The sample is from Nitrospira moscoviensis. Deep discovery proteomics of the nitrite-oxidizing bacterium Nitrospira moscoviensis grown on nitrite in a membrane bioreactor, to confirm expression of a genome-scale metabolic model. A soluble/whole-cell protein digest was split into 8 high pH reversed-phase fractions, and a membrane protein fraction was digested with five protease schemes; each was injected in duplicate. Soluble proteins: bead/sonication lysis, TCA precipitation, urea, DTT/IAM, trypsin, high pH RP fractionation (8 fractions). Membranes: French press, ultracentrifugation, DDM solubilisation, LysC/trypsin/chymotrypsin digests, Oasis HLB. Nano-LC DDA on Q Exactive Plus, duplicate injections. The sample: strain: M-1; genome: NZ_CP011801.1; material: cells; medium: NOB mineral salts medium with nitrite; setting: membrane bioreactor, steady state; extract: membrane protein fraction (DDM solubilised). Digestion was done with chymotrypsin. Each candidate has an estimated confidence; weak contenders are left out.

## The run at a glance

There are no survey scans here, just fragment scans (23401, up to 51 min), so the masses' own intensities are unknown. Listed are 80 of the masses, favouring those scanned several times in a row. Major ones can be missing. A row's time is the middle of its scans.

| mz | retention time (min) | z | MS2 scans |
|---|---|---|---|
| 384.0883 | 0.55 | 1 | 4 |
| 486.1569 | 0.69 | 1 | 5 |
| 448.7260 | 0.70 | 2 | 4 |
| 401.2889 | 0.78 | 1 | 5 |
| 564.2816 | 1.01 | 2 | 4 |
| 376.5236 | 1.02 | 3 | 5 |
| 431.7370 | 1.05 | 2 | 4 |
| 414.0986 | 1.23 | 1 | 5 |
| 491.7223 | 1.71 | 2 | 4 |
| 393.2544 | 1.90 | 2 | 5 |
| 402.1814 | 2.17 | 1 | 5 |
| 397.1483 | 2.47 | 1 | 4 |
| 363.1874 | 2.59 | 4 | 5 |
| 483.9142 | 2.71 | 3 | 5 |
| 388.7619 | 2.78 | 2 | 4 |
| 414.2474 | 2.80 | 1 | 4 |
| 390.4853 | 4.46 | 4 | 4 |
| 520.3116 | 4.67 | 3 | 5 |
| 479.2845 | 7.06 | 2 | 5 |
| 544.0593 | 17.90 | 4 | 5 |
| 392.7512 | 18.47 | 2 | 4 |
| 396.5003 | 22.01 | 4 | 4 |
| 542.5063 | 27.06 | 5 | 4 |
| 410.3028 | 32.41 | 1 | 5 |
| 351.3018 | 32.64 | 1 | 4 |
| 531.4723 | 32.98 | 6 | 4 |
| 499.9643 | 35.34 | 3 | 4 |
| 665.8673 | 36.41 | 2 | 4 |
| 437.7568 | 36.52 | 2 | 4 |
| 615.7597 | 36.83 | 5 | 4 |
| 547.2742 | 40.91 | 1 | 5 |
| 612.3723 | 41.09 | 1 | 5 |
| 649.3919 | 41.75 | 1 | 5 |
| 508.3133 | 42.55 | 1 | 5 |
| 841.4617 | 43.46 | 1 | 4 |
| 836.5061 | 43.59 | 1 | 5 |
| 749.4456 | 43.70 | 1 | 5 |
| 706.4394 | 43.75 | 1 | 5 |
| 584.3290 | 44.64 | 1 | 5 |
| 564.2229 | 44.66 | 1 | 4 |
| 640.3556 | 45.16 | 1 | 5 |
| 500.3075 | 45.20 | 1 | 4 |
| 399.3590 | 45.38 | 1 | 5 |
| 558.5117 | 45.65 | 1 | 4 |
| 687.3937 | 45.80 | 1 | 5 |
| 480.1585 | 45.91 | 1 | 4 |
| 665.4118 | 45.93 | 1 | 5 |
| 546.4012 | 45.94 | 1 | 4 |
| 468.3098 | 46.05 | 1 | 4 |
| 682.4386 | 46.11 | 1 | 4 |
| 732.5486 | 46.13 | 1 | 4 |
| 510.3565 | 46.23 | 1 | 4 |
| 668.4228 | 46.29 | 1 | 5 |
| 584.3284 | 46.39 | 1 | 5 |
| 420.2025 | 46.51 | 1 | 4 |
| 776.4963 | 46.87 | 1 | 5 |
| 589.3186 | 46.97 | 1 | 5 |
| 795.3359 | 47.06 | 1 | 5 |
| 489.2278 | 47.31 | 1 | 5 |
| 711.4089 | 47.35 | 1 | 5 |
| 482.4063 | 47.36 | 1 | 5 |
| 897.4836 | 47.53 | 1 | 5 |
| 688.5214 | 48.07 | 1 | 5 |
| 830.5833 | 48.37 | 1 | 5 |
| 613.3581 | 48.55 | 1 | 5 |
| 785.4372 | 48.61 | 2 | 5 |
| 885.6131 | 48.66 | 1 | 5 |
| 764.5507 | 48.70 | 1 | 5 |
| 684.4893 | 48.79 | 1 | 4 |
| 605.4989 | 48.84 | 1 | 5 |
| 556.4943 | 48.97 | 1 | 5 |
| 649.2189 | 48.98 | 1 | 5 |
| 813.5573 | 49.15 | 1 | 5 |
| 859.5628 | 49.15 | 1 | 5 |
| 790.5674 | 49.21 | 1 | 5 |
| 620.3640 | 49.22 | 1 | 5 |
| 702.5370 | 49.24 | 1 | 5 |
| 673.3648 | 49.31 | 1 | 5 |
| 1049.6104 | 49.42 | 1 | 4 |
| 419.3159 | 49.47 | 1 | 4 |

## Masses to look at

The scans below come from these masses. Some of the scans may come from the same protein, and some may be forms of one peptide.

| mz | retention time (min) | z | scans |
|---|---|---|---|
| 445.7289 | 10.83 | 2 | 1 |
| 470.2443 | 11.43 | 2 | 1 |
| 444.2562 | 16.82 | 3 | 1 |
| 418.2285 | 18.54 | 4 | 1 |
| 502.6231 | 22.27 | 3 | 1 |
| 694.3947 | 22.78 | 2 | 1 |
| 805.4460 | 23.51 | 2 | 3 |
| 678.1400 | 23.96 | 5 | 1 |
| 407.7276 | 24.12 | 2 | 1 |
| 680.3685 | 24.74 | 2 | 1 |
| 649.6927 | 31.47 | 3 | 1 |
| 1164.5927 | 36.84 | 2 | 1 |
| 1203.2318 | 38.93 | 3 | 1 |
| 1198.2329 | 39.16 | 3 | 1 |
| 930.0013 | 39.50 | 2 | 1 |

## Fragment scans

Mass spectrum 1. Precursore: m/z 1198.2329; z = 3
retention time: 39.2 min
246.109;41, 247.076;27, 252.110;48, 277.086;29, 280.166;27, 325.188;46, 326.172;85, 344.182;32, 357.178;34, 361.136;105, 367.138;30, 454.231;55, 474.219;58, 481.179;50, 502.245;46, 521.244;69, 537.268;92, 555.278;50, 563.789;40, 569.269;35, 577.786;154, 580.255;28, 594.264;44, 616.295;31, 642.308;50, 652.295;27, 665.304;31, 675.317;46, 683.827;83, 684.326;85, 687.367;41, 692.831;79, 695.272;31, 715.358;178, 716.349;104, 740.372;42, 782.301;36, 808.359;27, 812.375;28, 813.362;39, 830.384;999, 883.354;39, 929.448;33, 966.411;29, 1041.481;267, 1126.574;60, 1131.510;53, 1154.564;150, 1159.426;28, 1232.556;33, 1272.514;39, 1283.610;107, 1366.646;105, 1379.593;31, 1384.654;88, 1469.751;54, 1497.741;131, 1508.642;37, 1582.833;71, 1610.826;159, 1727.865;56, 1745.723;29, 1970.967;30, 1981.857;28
Best match: DMVRNVDPNIEMLITQDIEMTSDVNHNDIAF via the M+3 peak
Conf.: moderate, 75%
Runners-up: DMVRNVDPNIEMLITQDIEMTSDNVHNDIAF via the M+3 peak - very weak, 15%
These differ by one swap of neighbours.
From: a variant or close relative of Putative Nitrite oxidoreductase, alpha subunit (NITMOv2_4538, A0A0K2GJY5), if the peptide is right
Annotation (best match):
929.448,y8
1131.510,y10
1232.556,y11
247.076,b2
502.245,b4
715.358,b6
830.384,b7
1041.481,b9
521.244,b9(2+)
1154.564,b10
577.786,b10(2+)
1283.610,b11
642.308,b11(2+)
812.375,b7-18
813.362,b7-17
569.269,b10-17(2+)
687.367,a6
1126.574,a10
252.110,internal-NH
325.188,internal-PNI
357.178,internal-NIE
367.138,internal-HND
454.231,internal-PNIE
481.179,internal-NHND

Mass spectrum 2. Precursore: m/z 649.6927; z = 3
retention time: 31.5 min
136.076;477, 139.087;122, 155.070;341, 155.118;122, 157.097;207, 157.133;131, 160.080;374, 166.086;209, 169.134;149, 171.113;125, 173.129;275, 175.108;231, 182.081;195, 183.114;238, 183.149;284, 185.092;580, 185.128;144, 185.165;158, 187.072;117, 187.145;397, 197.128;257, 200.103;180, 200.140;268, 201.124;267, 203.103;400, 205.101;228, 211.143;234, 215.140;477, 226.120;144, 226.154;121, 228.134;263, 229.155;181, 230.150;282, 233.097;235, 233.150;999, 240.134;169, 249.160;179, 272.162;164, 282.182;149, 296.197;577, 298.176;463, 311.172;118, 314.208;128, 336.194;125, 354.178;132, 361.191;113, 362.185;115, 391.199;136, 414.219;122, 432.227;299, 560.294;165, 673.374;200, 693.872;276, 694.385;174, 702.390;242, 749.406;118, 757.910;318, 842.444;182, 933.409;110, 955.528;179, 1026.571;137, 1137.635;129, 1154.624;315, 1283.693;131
Best match: MTKAQIIERVSEQVTTL
Conf.: very strong, 99%
From: Integration host factor (IHF), DNA-binding protein, beta subunit (ihfB, A0A0K2G866)
Annotation:
233.150,y2
694.385,y12(2+)
233.097,b2
361.191,b3
432.227,b4
560.294,b5
673.374,b6
693.872,b12(2+)
757.910,b13(2+)
215.140,y2-18
749.406,y13-18(2+)
414.219,b4-18
205.101,a2

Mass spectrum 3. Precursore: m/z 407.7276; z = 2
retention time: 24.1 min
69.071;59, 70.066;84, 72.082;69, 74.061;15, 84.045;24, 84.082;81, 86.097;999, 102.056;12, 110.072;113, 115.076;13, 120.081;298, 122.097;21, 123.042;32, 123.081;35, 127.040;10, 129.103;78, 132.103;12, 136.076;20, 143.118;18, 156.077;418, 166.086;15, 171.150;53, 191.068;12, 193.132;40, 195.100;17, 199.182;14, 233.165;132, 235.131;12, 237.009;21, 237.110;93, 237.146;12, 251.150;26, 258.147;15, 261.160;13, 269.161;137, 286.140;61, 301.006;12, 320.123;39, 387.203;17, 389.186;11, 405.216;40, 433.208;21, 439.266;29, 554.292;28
Best match: IFDGIIH
Conf.: strong, 95%
From: Putative ABC-type transport system, ATPase and permease component (NITMOv2_4294, A0A0K2GIB1)
Annotation:
156.077,y1
269.161,y2
439.266,y4
554.292,y5
261.160,b2
433.208,b4
251.150,y2-18
233.165,a2
405.216,a4
286.140,internal-DGI
320.123,internal-FDG
86.097,Imm-L/I
110.072,Imm-H
120.081,Imm-F

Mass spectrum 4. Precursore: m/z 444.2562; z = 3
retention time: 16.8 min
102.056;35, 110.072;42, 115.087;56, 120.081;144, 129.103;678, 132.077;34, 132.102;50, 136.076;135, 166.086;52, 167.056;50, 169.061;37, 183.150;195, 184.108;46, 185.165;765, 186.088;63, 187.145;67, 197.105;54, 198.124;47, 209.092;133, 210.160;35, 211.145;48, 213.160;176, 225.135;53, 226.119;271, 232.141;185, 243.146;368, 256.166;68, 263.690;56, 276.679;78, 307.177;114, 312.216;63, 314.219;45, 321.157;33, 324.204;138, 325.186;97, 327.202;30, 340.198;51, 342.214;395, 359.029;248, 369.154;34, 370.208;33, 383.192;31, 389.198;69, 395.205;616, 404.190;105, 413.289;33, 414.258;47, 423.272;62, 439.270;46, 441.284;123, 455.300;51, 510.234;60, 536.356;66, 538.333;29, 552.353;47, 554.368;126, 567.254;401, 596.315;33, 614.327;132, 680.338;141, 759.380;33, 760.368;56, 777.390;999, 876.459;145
Best match: LVNKVPLGDGRY
Conf.: very strong, 99%
From: Lipoprotein (NITMOv2_3791, A0A0K2GGW7)
Annotation:
395.205,y3
510.234,y4
567.254,y5
680.338,y6
777.390,y7
389.198,y7(2+)
876.459,y8
213.160,b2
327.202,b3
455.300,b4
554.368,b5
321.157,y2-17
759.380,y7-18
760.368,y7-17
536.356,b5-18
185.165,a2
183.150,internal-PL-28
211.145,internal-PL
243.146,internal-NK
342.214,internal-VNK
383.192,internal-PLGD
439.270,internal-NKVP
441.284,internal-VNKV
596.315,internal-PLGDGR
136.076,Imm-Y

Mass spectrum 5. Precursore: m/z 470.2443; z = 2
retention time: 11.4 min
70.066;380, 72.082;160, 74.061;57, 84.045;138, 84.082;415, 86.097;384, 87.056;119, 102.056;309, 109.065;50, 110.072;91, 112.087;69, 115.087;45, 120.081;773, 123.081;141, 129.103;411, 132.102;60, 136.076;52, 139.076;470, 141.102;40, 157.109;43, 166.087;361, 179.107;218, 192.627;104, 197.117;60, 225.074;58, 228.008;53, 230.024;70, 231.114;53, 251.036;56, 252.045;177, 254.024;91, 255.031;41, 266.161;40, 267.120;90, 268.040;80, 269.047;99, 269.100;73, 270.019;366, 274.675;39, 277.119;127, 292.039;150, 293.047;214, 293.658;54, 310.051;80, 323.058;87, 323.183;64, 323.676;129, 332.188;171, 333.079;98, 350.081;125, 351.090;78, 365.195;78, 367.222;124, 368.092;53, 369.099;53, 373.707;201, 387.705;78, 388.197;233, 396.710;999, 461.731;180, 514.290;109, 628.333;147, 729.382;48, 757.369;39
Best match: RARFNEF
Conf.: moderate, 65%
Runners-up: anything else - very weak, 35%
From: Lipoprotein (NITMOv2_3791, A0A0K2GGW7), if the peptide is right
Annotation:
166.087,y1
266.161,b4(2+)
323.183,b5(2+)
387.705,b6(2+)
277.119,y2-18
367.222,b3-17
514.290,b4-17
628.333,b5-17
757.369,b6-17
461.731,prec-17(2+)
84.045,Imm-E-18
87.056,Imm-N
102.056,Imm-E
112.087,Imm-R-17
120.081,Imm-F

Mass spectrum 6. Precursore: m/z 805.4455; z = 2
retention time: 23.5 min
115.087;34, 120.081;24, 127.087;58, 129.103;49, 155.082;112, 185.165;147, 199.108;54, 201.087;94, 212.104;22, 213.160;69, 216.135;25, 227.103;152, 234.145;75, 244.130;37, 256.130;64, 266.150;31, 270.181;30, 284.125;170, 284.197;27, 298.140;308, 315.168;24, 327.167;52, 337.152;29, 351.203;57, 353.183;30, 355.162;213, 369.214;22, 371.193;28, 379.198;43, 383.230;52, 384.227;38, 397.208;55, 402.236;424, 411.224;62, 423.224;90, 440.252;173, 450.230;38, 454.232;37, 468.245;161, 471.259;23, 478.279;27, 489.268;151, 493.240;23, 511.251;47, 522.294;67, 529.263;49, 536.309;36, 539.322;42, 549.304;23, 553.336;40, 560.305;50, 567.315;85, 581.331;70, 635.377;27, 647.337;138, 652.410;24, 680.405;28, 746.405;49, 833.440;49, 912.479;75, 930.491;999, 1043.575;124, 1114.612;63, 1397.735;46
Best match: VLGPEALPSVSASPASK
Conf.: very strong, 99%
From: Lipoprotein (NITMOv2_3791, A0A0K2GGW7)
Annotation:
234.145,y2
402.236,y4
489.268,y5
560.305,y6
647.337,y7
746.405,y8
833.440,y9
930.491,y10
1043.575,y11
522.294,y11(2+)
1114.612,y12
1397.735,y15
213.160,b2
270.181,b3
567.315,b6
680.405,b7
129.103,y1-18
216.135,y2-18
384.227,y4-18
471.259,y5-18
912.479,y10-18
549.304,b6-18
185.165,a2
539.322,a6
127.087,internal-GP-28
155.082,internal-GP
199.108,internal-PE-28
201.087,internal-EA
227.103,internal-PE
256.130,internal-ASP
284.125,internal-GPE
298.140,internal-PEA
327.167,internal-ASPA
355.162,internal-GPEA
369.214,internal-ALPS
371.193,internal-PSVS
397.208,internal-LGPE
411.224,internal-PEAL
529.263,internal-PSVSAS

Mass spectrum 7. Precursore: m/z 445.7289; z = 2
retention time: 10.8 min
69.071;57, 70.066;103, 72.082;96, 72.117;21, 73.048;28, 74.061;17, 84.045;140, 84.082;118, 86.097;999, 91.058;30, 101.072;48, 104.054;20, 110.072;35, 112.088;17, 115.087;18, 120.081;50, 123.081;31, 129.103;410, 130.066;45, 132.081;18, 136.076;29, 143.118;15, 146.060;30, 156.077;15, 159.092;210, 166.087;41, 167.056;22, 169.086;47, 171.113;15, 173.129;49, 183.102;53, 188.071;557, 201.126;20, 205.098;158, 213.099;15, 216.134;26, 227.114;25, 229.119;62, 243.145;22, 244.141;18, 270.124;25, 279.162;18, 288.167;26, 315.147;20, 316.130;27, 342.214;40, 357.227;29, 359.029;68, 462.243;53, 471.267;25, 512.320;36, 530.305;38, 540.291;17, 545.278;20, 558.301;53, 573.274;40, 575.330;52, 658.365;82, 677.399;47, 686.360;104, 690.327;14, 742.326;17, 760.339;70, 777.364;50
Best match: ISRNSQW
Conf.: strong, 95%
From: Lipoprotein (NITMOv2_3791, A0A0K2GGW7)
Annotation:
205.098,y1
690.327,y5
777.364,y6
201.126,b2
357.227,b3
471.267,b4
558.301,b5
686.360,b6
315.147,y2-18
316.130,y2-17
760.339,y6-17
540.291,b5-18
173.129,a2
530.305,a5
658.365,a6
84.045,Imm-Q-17
86.097,Imm-L/I
101.072,Imm-Q
112.088,Imm-R-17
159.092,Imm-W

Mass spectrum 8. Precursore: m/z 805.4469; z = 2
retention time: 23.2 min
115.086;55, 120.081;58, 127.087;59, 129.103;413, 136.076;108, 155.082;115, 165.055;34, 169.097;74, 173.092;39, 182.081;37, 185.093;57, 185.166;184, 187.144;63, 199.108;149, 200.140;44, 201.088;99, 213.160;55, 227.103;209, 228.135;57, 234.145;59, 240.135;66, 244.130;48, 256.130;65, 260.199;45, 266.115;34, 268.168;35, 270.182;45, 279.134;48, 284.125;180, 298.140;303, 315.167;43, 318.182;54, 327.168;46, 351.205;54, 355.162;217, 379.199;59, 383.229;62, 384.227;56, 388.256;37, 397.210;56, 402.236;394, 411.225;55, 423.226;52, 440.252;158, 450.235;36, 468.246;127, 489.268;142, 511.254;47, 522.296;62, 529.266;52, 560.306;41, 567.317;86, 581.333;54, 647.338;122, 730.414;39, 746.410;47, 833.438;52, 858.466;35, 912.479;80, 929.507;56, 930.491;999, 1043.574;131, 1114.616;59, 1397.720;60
Same precursor as scan 6 and at about the same time. Recurring here: that scan's y7, y8, y9, y10, y11, y11(2+), y12 and y15.
Best match: VLGPEALPSVSASPASK
Conf.: very strong, 99%
From: Lipoprotein (NITMOv2_3791, A0A0K2GGW7)
Annotation:
234.145,y2
402.236,y4
489.268,y5
560.306,y6
647.338,y7
746.410,y8
833.438,y9
930.491,y10
1043.574,y11
522.296,y11(2+)
1114.616,y12
1397.720,y15
213.160,b2
270.182,b3
567.317,b6
129.103,y1-18
384.227,y4-18
912.479,y10-18
185.166,a2
127.087,internal-GP-28
155.082,internal-GP
169.097,internal-PA
173.092,internal-EA-28
185.093,internal-PS
199.108,internal-PE-28
201.088,internal-EA
227.103,internal-PE
256.130,internal-ASP
266.115,internal-GPE-18
268.168,internal-LGP
284.125,internal-GPE
298.140,internal-PEA
327.168,internal-ASPA
355.162,internal-GPEA
397.210,internal-LGPE
411.225,internal-PEAL
529.266,internal-PSVSAS

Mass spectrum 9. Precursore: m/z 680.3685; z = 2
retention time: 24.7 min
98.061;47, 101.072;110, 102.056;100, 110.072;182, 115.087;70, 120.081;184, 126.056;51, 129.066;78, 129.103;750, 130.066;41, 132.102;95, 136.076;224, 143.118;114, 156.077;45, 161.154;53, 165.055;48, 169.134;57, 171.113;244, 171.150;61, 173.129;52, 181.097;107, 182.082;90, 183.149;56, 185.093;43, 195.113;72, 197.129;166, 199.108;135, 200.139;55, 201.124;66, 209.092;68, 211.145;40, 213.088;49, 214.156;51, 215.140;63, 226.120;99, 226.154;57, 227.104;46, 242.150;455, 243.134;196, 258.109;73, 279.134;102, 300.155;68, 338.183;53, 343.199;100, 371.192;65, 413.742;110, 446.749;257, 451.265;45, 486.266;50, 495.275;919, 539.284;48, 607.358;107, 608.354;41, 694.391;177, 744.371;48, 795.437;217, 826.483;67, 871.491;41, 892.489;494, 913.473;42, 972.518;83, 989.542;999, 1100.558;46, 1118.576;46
Best match: AGLEPPTSGVIRY
Conf.: very strong, 99%
From: Putative ABC-type transport system, ATPase and permease component (NITMOv2_4294, A0A0K2GIB1)
Annotation:
182.082,y1
338.183,y2
451.265,y3
607.358,y5
694.391,y6
795.437,y7
892.489,y8
446.749,y8(2+)
989.542,y9
495.275,y9(2+)
1118.576,y10
129.066,b2
242.150,b3
371.192,b4
972.518,y9-17
486.266,y9-18(2+)
101.072,a2
214.156,a3
343.199,a4
143.118,internal-GL-28
171.113,internal-GL
181.097,internal-PT-18
195.113,internal-PP
199.108,internal-PT
209.092,internal-EP-18
215.140,internal-LE-28
227.104,internal-EP
243.134,internal-LE
300.155,internal-GLE
539.284,internal-PPTSGV
102.056,Imm-E
136.076,Imm-Y

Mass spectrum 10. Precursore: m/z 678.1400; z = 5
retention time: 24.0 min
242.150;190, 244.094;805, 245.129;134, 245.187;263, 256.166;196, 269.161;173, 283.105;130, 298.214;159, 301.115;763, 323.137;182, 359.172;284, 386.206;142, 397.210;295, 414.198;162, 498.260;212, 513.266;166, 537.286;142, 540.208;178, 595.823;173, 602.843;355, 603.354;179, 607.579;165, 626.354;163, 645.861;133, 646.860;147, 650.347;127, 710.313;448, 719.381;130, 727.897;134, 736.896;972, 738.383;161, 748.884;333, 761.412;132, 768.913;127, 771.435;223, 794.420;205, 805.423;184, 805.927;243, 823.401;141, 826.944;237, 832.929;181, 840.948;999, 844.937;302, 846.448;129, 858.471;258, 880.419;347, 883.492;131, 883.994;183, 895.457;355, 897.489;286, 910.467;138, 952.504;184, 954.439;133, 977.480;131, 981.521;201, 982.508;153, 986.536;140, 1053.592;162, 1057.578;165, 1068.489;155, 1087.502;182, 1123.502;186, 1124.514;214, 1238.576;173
Best match: SGAGIAVHTGEDPFN[Deamidated]ITTDPNVHGKEIKTKSY via the M+2 peak
Conf.: very weak, 30%
Runners-up: SGAGIAVHTGEDPFNITTDPN[Deamidated]VHGKEIKTKSY via the M+2 peak - very weak, 25%; anything else - weak, 45%
From: a variant or close relative of Putative Nitrite oxidoreductase, alpha subunit (NITMOv2_4538, A0A0K2GJY5), if the peptide is right
Annotation (best match):
397.210,y3
498.260,y4
626.354,y5
1053.592,y9
386.206,b5
794.420,b9

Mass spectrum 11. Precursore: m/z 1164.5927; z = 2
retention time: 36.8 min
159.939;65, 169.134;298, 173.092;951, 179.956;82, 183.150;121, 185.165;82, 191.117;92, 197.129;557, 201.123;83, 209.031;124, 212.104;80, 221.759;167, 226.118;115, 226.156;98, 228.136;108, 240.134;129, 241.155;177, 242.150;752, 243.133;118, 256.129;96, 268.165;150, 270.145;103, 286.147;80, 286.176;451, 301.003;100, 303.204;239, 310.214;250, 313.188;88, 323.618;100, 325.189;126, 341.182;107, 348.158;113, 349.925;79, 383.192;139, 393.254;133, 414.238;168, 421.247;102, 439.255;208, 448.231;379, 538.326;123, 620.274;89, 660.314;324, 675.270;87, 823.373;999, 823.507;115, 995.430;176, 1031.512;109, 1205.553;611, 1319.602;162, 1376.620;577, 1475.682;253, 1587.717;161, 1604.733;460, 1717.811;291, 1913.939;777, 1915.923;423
Best match: TALQPVIEVGNPLGDYPDRSW via the M+1 peak
Conf.: very strong, 99%
From: Putative Nitrite oxidoreductase, alpha subunit (NITMOv2_4538, A0A0K2GJY5)
Annotation:
448.231,y3
660.314,y5
823.373,y6
995.430,y8
1205.553,y10
1319.602,y11
1376.620,y12
1475.682,y13
1604.733,y14
1717.811,y15
1913.939,y17
173.092,b2
286.176,b3
414.238,b4
1587.717,y14-17
268.165,b3-18
169.134,internal-PV-28
197.129,internal-PV
212.104,internal-NP
226.118,internal-QP
242.150,internal-LQ
243.133,internal-IE
310.214,internal-PVI
313.188,internal-ALQ
325.189,internal-QPV
383.192,internal-PLGD
439.255,internal-PVIE
538.326,internal-PVIEV

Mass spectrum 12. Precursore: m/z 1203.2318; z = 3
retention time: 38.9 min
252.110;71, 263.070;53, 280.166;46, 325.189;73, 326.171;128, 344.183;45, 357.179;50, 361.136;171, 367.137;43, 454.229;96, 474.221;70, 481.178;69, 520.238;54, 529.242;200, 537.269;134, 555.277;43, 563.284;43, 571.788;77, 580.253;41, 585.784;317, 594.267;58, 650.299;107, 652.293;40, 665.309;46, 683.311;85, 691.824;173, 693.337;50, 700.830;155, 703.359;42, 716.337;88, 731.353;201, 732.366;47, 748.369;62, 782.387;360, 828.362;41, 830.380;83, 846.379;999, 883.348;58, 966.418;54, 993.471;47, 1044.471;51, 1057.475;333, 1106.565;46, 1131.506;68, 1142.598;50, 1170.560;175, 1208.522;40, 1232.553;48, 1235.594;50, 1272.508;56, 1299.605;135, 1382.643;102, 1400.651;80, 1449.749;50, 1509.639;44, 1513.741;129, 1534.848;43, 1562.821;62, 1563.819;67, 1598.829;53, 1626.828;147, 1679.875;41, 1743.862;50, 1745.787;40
Best match: DM[Oxidation]VRNVDPNIEMLITQDIEMTSDVNHNDIAF via the M+2 peak
Conf.: strong, 90%
From: a variant or close relative of Putative Nitrite oxidoreductase, alpha subunit (NITMOv2_4538, A0A0K2GJY5)
Annotation:
716.337,y6
830.380,y7
1044.471,y9
1131.506,y10
1232.553,y11
263.070,b2
731.353,b6
846.379,b7
1057.475,b9
529.242,b9(2+)
1170.560,b10
585.784,b10(2+)
1299.605,b11
650.299,b11(2+)
966.418,y17-18(2+)
357.179,b6-18(2+)
828.362,b7-18
993.471,b9-64
520.238,b9-18(2+)
1106.565,b10-64
703.359,a6
252.110,internal-NH
325.189,internal-PNI
367.137,internal-HND
454.229,internal-PNIE
481.178,internal-NHND

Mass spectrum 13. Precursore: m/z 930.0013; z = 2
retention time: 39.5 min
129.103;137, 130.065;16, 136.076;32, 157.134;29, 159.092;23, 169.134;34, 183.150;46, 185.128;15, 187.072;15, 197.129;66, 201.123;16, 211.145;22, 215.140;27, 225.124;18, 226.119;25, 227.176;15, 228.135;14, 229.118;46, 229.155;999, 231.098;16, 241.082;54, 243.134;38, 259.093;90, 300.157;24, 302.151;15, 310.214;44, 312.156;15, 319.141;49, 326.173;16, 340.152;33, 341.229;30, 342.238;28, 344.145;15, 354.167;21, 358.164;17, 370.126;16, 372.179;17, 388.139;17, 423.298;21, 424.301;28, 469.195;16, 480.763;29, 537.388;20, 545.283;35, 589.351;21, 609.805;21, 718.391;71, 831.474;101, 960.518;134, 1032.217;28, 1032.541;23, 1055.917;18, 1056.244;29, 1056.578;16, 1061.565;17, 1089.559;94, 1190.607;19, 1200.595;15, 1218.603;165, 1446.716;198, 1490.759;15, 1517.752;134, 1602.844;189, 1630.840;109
Best match: ALRFTELEEEIDALPL
Conf.: strong, 90%
From: Putative ABC-type transport system, ATPase and permease component (NITMOv2_4294, A0A0K2GIB1)
Annotation:
229.155,y2
342.238,y3
185.128,b2
341.229,b3
589.351,b5
718.391,b6
831.474,b7
960.518,b8
480.763,b8(2+)
1089.559,b9
545.283,b9(2+)
1218.603,b10
609.805,b10(2+)
1446.716,b12
1517.752,b13
1630.840,b14
211.145,y2-18
1200.595,b10-18
157.134,a2
1061.565,a9
1190.607,a10
1602.844,a14
187.072,internal-DA
201.123,internal-ID-28
215.140,internal-EL-28
225.124,internal-EL-18
229.118,internal-ID
231.098,internal-TE
241.082,internal-EE-18
243.134,internal-EL
259.093,internal-EE
300.157,internal-IDA
340.152,internal-EID-18
354.167,internal-ELE-18
358.164,internal-EID
370.126,internal-EEE-18
372.179,internal-ELE
388.139,internal-EEE

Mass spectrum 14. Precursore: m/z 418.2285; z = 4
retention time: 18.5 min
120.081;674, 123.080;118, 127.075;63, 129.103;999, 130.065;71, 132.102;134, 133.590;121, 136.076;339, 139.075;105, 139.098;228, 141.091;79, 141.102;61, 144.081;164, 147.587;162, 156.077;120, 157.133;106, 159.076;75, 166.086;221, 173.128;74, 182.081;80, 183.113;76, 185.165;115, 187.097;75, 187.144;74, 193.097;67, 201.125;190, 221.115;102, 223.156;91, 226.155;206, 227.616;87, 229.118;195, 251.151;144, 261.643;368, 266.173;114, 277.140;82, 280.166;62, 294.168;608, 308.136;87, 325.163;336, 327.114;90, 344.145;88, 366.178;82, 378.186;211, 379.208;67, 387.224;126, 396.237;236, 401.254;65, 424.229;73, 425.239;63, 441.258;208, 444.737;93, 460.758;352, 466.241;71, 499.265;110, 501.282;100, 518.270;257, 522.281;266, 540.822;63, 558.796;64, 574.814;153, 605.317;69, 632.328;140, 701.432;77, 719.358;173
Best match: RHLDLDAINRSRGF
Conf.: very strong, 99%
From: Putative ABC-type transport system, ATPase and permease component (NITMOv2_4294, A0A0K2GIB1)
Annotation:
166.086,y1
379.208,y3
466.241,y4
425.239,y7(2+)
460.758,y8(2+)
518.270,y9(2+)
574.814,y10(2+)
632.328,y11(2+)
294.168,b2
147.587,b2(2+)
522.281,b4
261.643,b4(2+)
605.317,y5-17
719.358,y6-17
277.140,b2-17
139.075,b2-17(2+)
266.173,a2
344.145,internal-DLD
366.178,internal-HLD
120.081,Imm-F

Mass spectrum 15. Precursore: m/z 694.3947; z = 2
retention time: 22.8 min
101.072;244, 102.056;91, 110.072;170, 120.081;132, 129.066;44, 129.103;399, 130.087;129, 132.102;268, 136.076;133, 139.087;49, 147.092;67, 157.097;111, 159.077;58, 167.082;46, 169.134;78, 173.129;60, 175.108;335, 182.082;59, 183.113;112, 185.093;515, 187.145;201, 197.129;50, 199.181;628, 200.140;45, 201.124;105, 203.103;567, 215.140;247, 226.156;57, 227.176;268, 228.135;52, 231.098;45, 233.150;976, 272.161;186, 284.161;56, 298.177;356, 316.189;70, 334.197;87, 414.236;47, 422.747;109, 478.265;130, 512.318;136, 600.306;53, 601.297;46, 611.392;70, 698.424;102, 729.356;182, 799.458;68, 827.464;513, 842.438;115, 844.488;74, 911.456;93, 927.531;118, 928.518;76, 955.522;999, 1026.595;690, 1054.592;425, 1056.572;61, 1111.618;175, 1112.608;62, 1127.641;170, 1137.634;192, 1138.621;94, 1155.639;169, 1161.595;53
Compared with scan 2, the neutral mass is about 559.28 Da lighter. Shared peaks include that scan's y2. Moved by the same mass, divided by the ion's charge: scan 2's b12(2+) to 414.236 (b7(2+) here), b13(2+) to 478.265 (b8(2+) here).
Best match: IIERVSEQVTTL
Conf.: very strong, 99%
From: Integration host factor (IHF), DNA-binding protein, beta subunit (ihfB, A0A0K2G866)
Annotation:
132.102,y1
233.150,y2
334.197,y3
227.176,b2
512.318,b4
611.392,b5
698.424,b6
827.464,b7
414.236,b7(2+)
955.522,b8
478.265,b8(2+)
1054.592,b9
1155.639,b10
215.140,y2-18
316.189,y3-18
1137.634,b10-18
1138.621,b10-17
199.181,a2
927.531,a8
1026.595,a9
1127.641,a10
173.129,internal-VT-28
175.108,internal-TT-28
183.113,internal-VT-18
185.093,internal-TT-18
200.140,internal-QV-28
201.124,internal-VT
203.103,internal-TT
228.135,internal-QV
101.072,Imm-Q
102.056,Imm-E

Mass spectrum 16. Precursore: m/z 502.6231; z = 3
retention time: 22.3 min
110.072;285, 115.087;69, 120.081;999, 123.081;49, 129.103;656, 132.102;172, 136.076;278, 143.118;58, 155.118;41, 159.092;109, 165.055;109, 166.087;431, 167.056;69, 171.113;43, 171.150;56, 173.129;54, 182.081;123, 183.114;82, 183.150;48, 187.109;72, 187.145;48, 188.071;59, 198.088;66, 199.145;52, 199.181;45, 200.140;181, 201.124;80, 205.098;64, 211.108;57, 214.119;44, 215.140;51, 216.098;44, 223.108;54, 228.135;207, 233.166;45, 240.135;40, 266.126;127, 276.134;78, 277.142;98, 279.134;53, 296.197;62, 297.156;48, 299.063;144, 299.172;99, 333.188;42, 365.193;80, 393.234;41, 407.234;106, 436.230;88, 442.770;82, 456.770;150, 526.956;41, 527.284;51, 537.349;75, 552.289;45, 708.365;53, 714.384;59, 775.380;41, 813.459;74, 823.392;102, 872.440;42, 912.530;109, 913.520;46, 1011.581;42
Best match: TKRQAEVVVNTIF via the M+1 peak
Conf.: strong, 90%
From: Integration host factor (IHF), DNA-binding protein, beta subunit (ihfB, A0A0K2G866)
Annotation:
166.087,y1
714.384,b6
813.459,b7
407.234,b7(2+)
912.530,b8
456.770,b8(2+)
120.081,Imm-F

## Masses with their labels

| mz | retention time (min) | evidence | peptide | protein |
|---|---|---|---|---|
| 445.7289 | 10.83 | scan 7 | ISRNSQW | Lipoprotein (A0A0K2GGW7) |
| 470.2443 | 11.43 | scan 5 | RARFNEF (uncertain) | Lipoprotein (A0A0K2GGW7), if the peptide is right |
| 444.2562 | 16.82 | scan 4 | LVNKVPLGDGRY | Lipoprotein (A0A0K2GGW7) |
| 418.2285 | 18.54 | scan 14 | RHLDLDAINRSRGF | Putative ABC-type transport system, ATPase and permease component (A0A0K2GIB1) |
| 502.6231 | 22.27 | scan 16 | TKRQAEVVVNTIF via the M+1 peak | ihfB |
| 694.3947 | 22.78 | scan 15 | IIERVSEQVTTL | ihfB |
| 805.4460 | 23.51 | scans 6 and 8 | VLGPEALPSVSASPASK | Lipoprotein (A0A0K2GGW7) |
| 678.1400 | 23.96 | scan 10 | SGAGIAVHTGEDPFN[Deamidated]ITTDPNVHGKEIKTKSY via the M+2 peak (only a guess) | a variant or close relative of Putative Nitrite oxidoreductase, alpha subunit (A0A0K2GJY5), if the peptide is right |
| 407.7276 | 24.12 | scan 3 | IFDGIIH | Putative ABC-type transport system, ATPase and permease component (A0A0K2GIB1) |
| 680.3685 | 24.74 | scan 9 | AGLEPPTSGVIRY | Putative ABC-type transport system, ATPase and permease component (A0A0K2GIB1) |
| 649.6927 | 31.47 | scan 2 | MTKAQIIERVSEQVTTL | ihfB |
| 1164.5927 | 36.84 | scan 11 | TALQPVIEVGNPLGDYPDRSW via the M+1 peak | Putative Nitrite oxidoreductase, alpha subunit (A0A0K2GJY5) |
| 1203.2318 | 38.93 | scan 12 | DM[Oxidation]VRNVDPNIEMLITQDIEMTSDVNHNDIAF via the M+2 peak | a variant or close relative of Putative Nitrite oxidoreductase, alpha subunit (A0A0K2GJY5) |
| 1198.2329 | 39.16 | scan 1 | DMVRNVDPNIEMLITQDIEMTSDVNHNDIAF via the M+3 peak (uncertain) | a variant or close relative of Putative Nitrite oxidoreductase, alpha subunit (A0A0K2GJY5), if the peptide is right |
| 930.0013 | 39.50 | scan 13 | ALRFTELEEEIDALPL | Putative ABC-type transport system, ATPase and permease component (A0A0K2GIB1) |

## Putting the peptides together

- Scans 2, 15 and 16: 3 peptides of Integration host factor (IHF), DNA-binding protein, beta subunit (ihfB, A0A0K2G866). These scans cover residues 1-30 of its 92 residues.
- Scans 3, 9, 13 and 14: 4 peptides of Putative ABC-type transport system, ATPase and permease component (NITMOv2_4294, A0A0K2GIB1). These scans cover residues 392-404, 410-423, 455-470 and 505-511 of its 554 residues.
- Scans 4, 6, 7 and 8: 3 peptides of Lipoprotein (NITMOv2_3791, A0A0K2GGW7). These scans cover residues 53-59, 84-95 and 124-140 of its 140 residues. Scan 5 may belong here too.
- Scans 11 and 12: 2 peptides of Putative Nitrite oxidoreductase, alpha subunit (NITMOv2_4538, A0A0K2GJY5) or of its close relatives. Scans 1 and 10 may belong here too.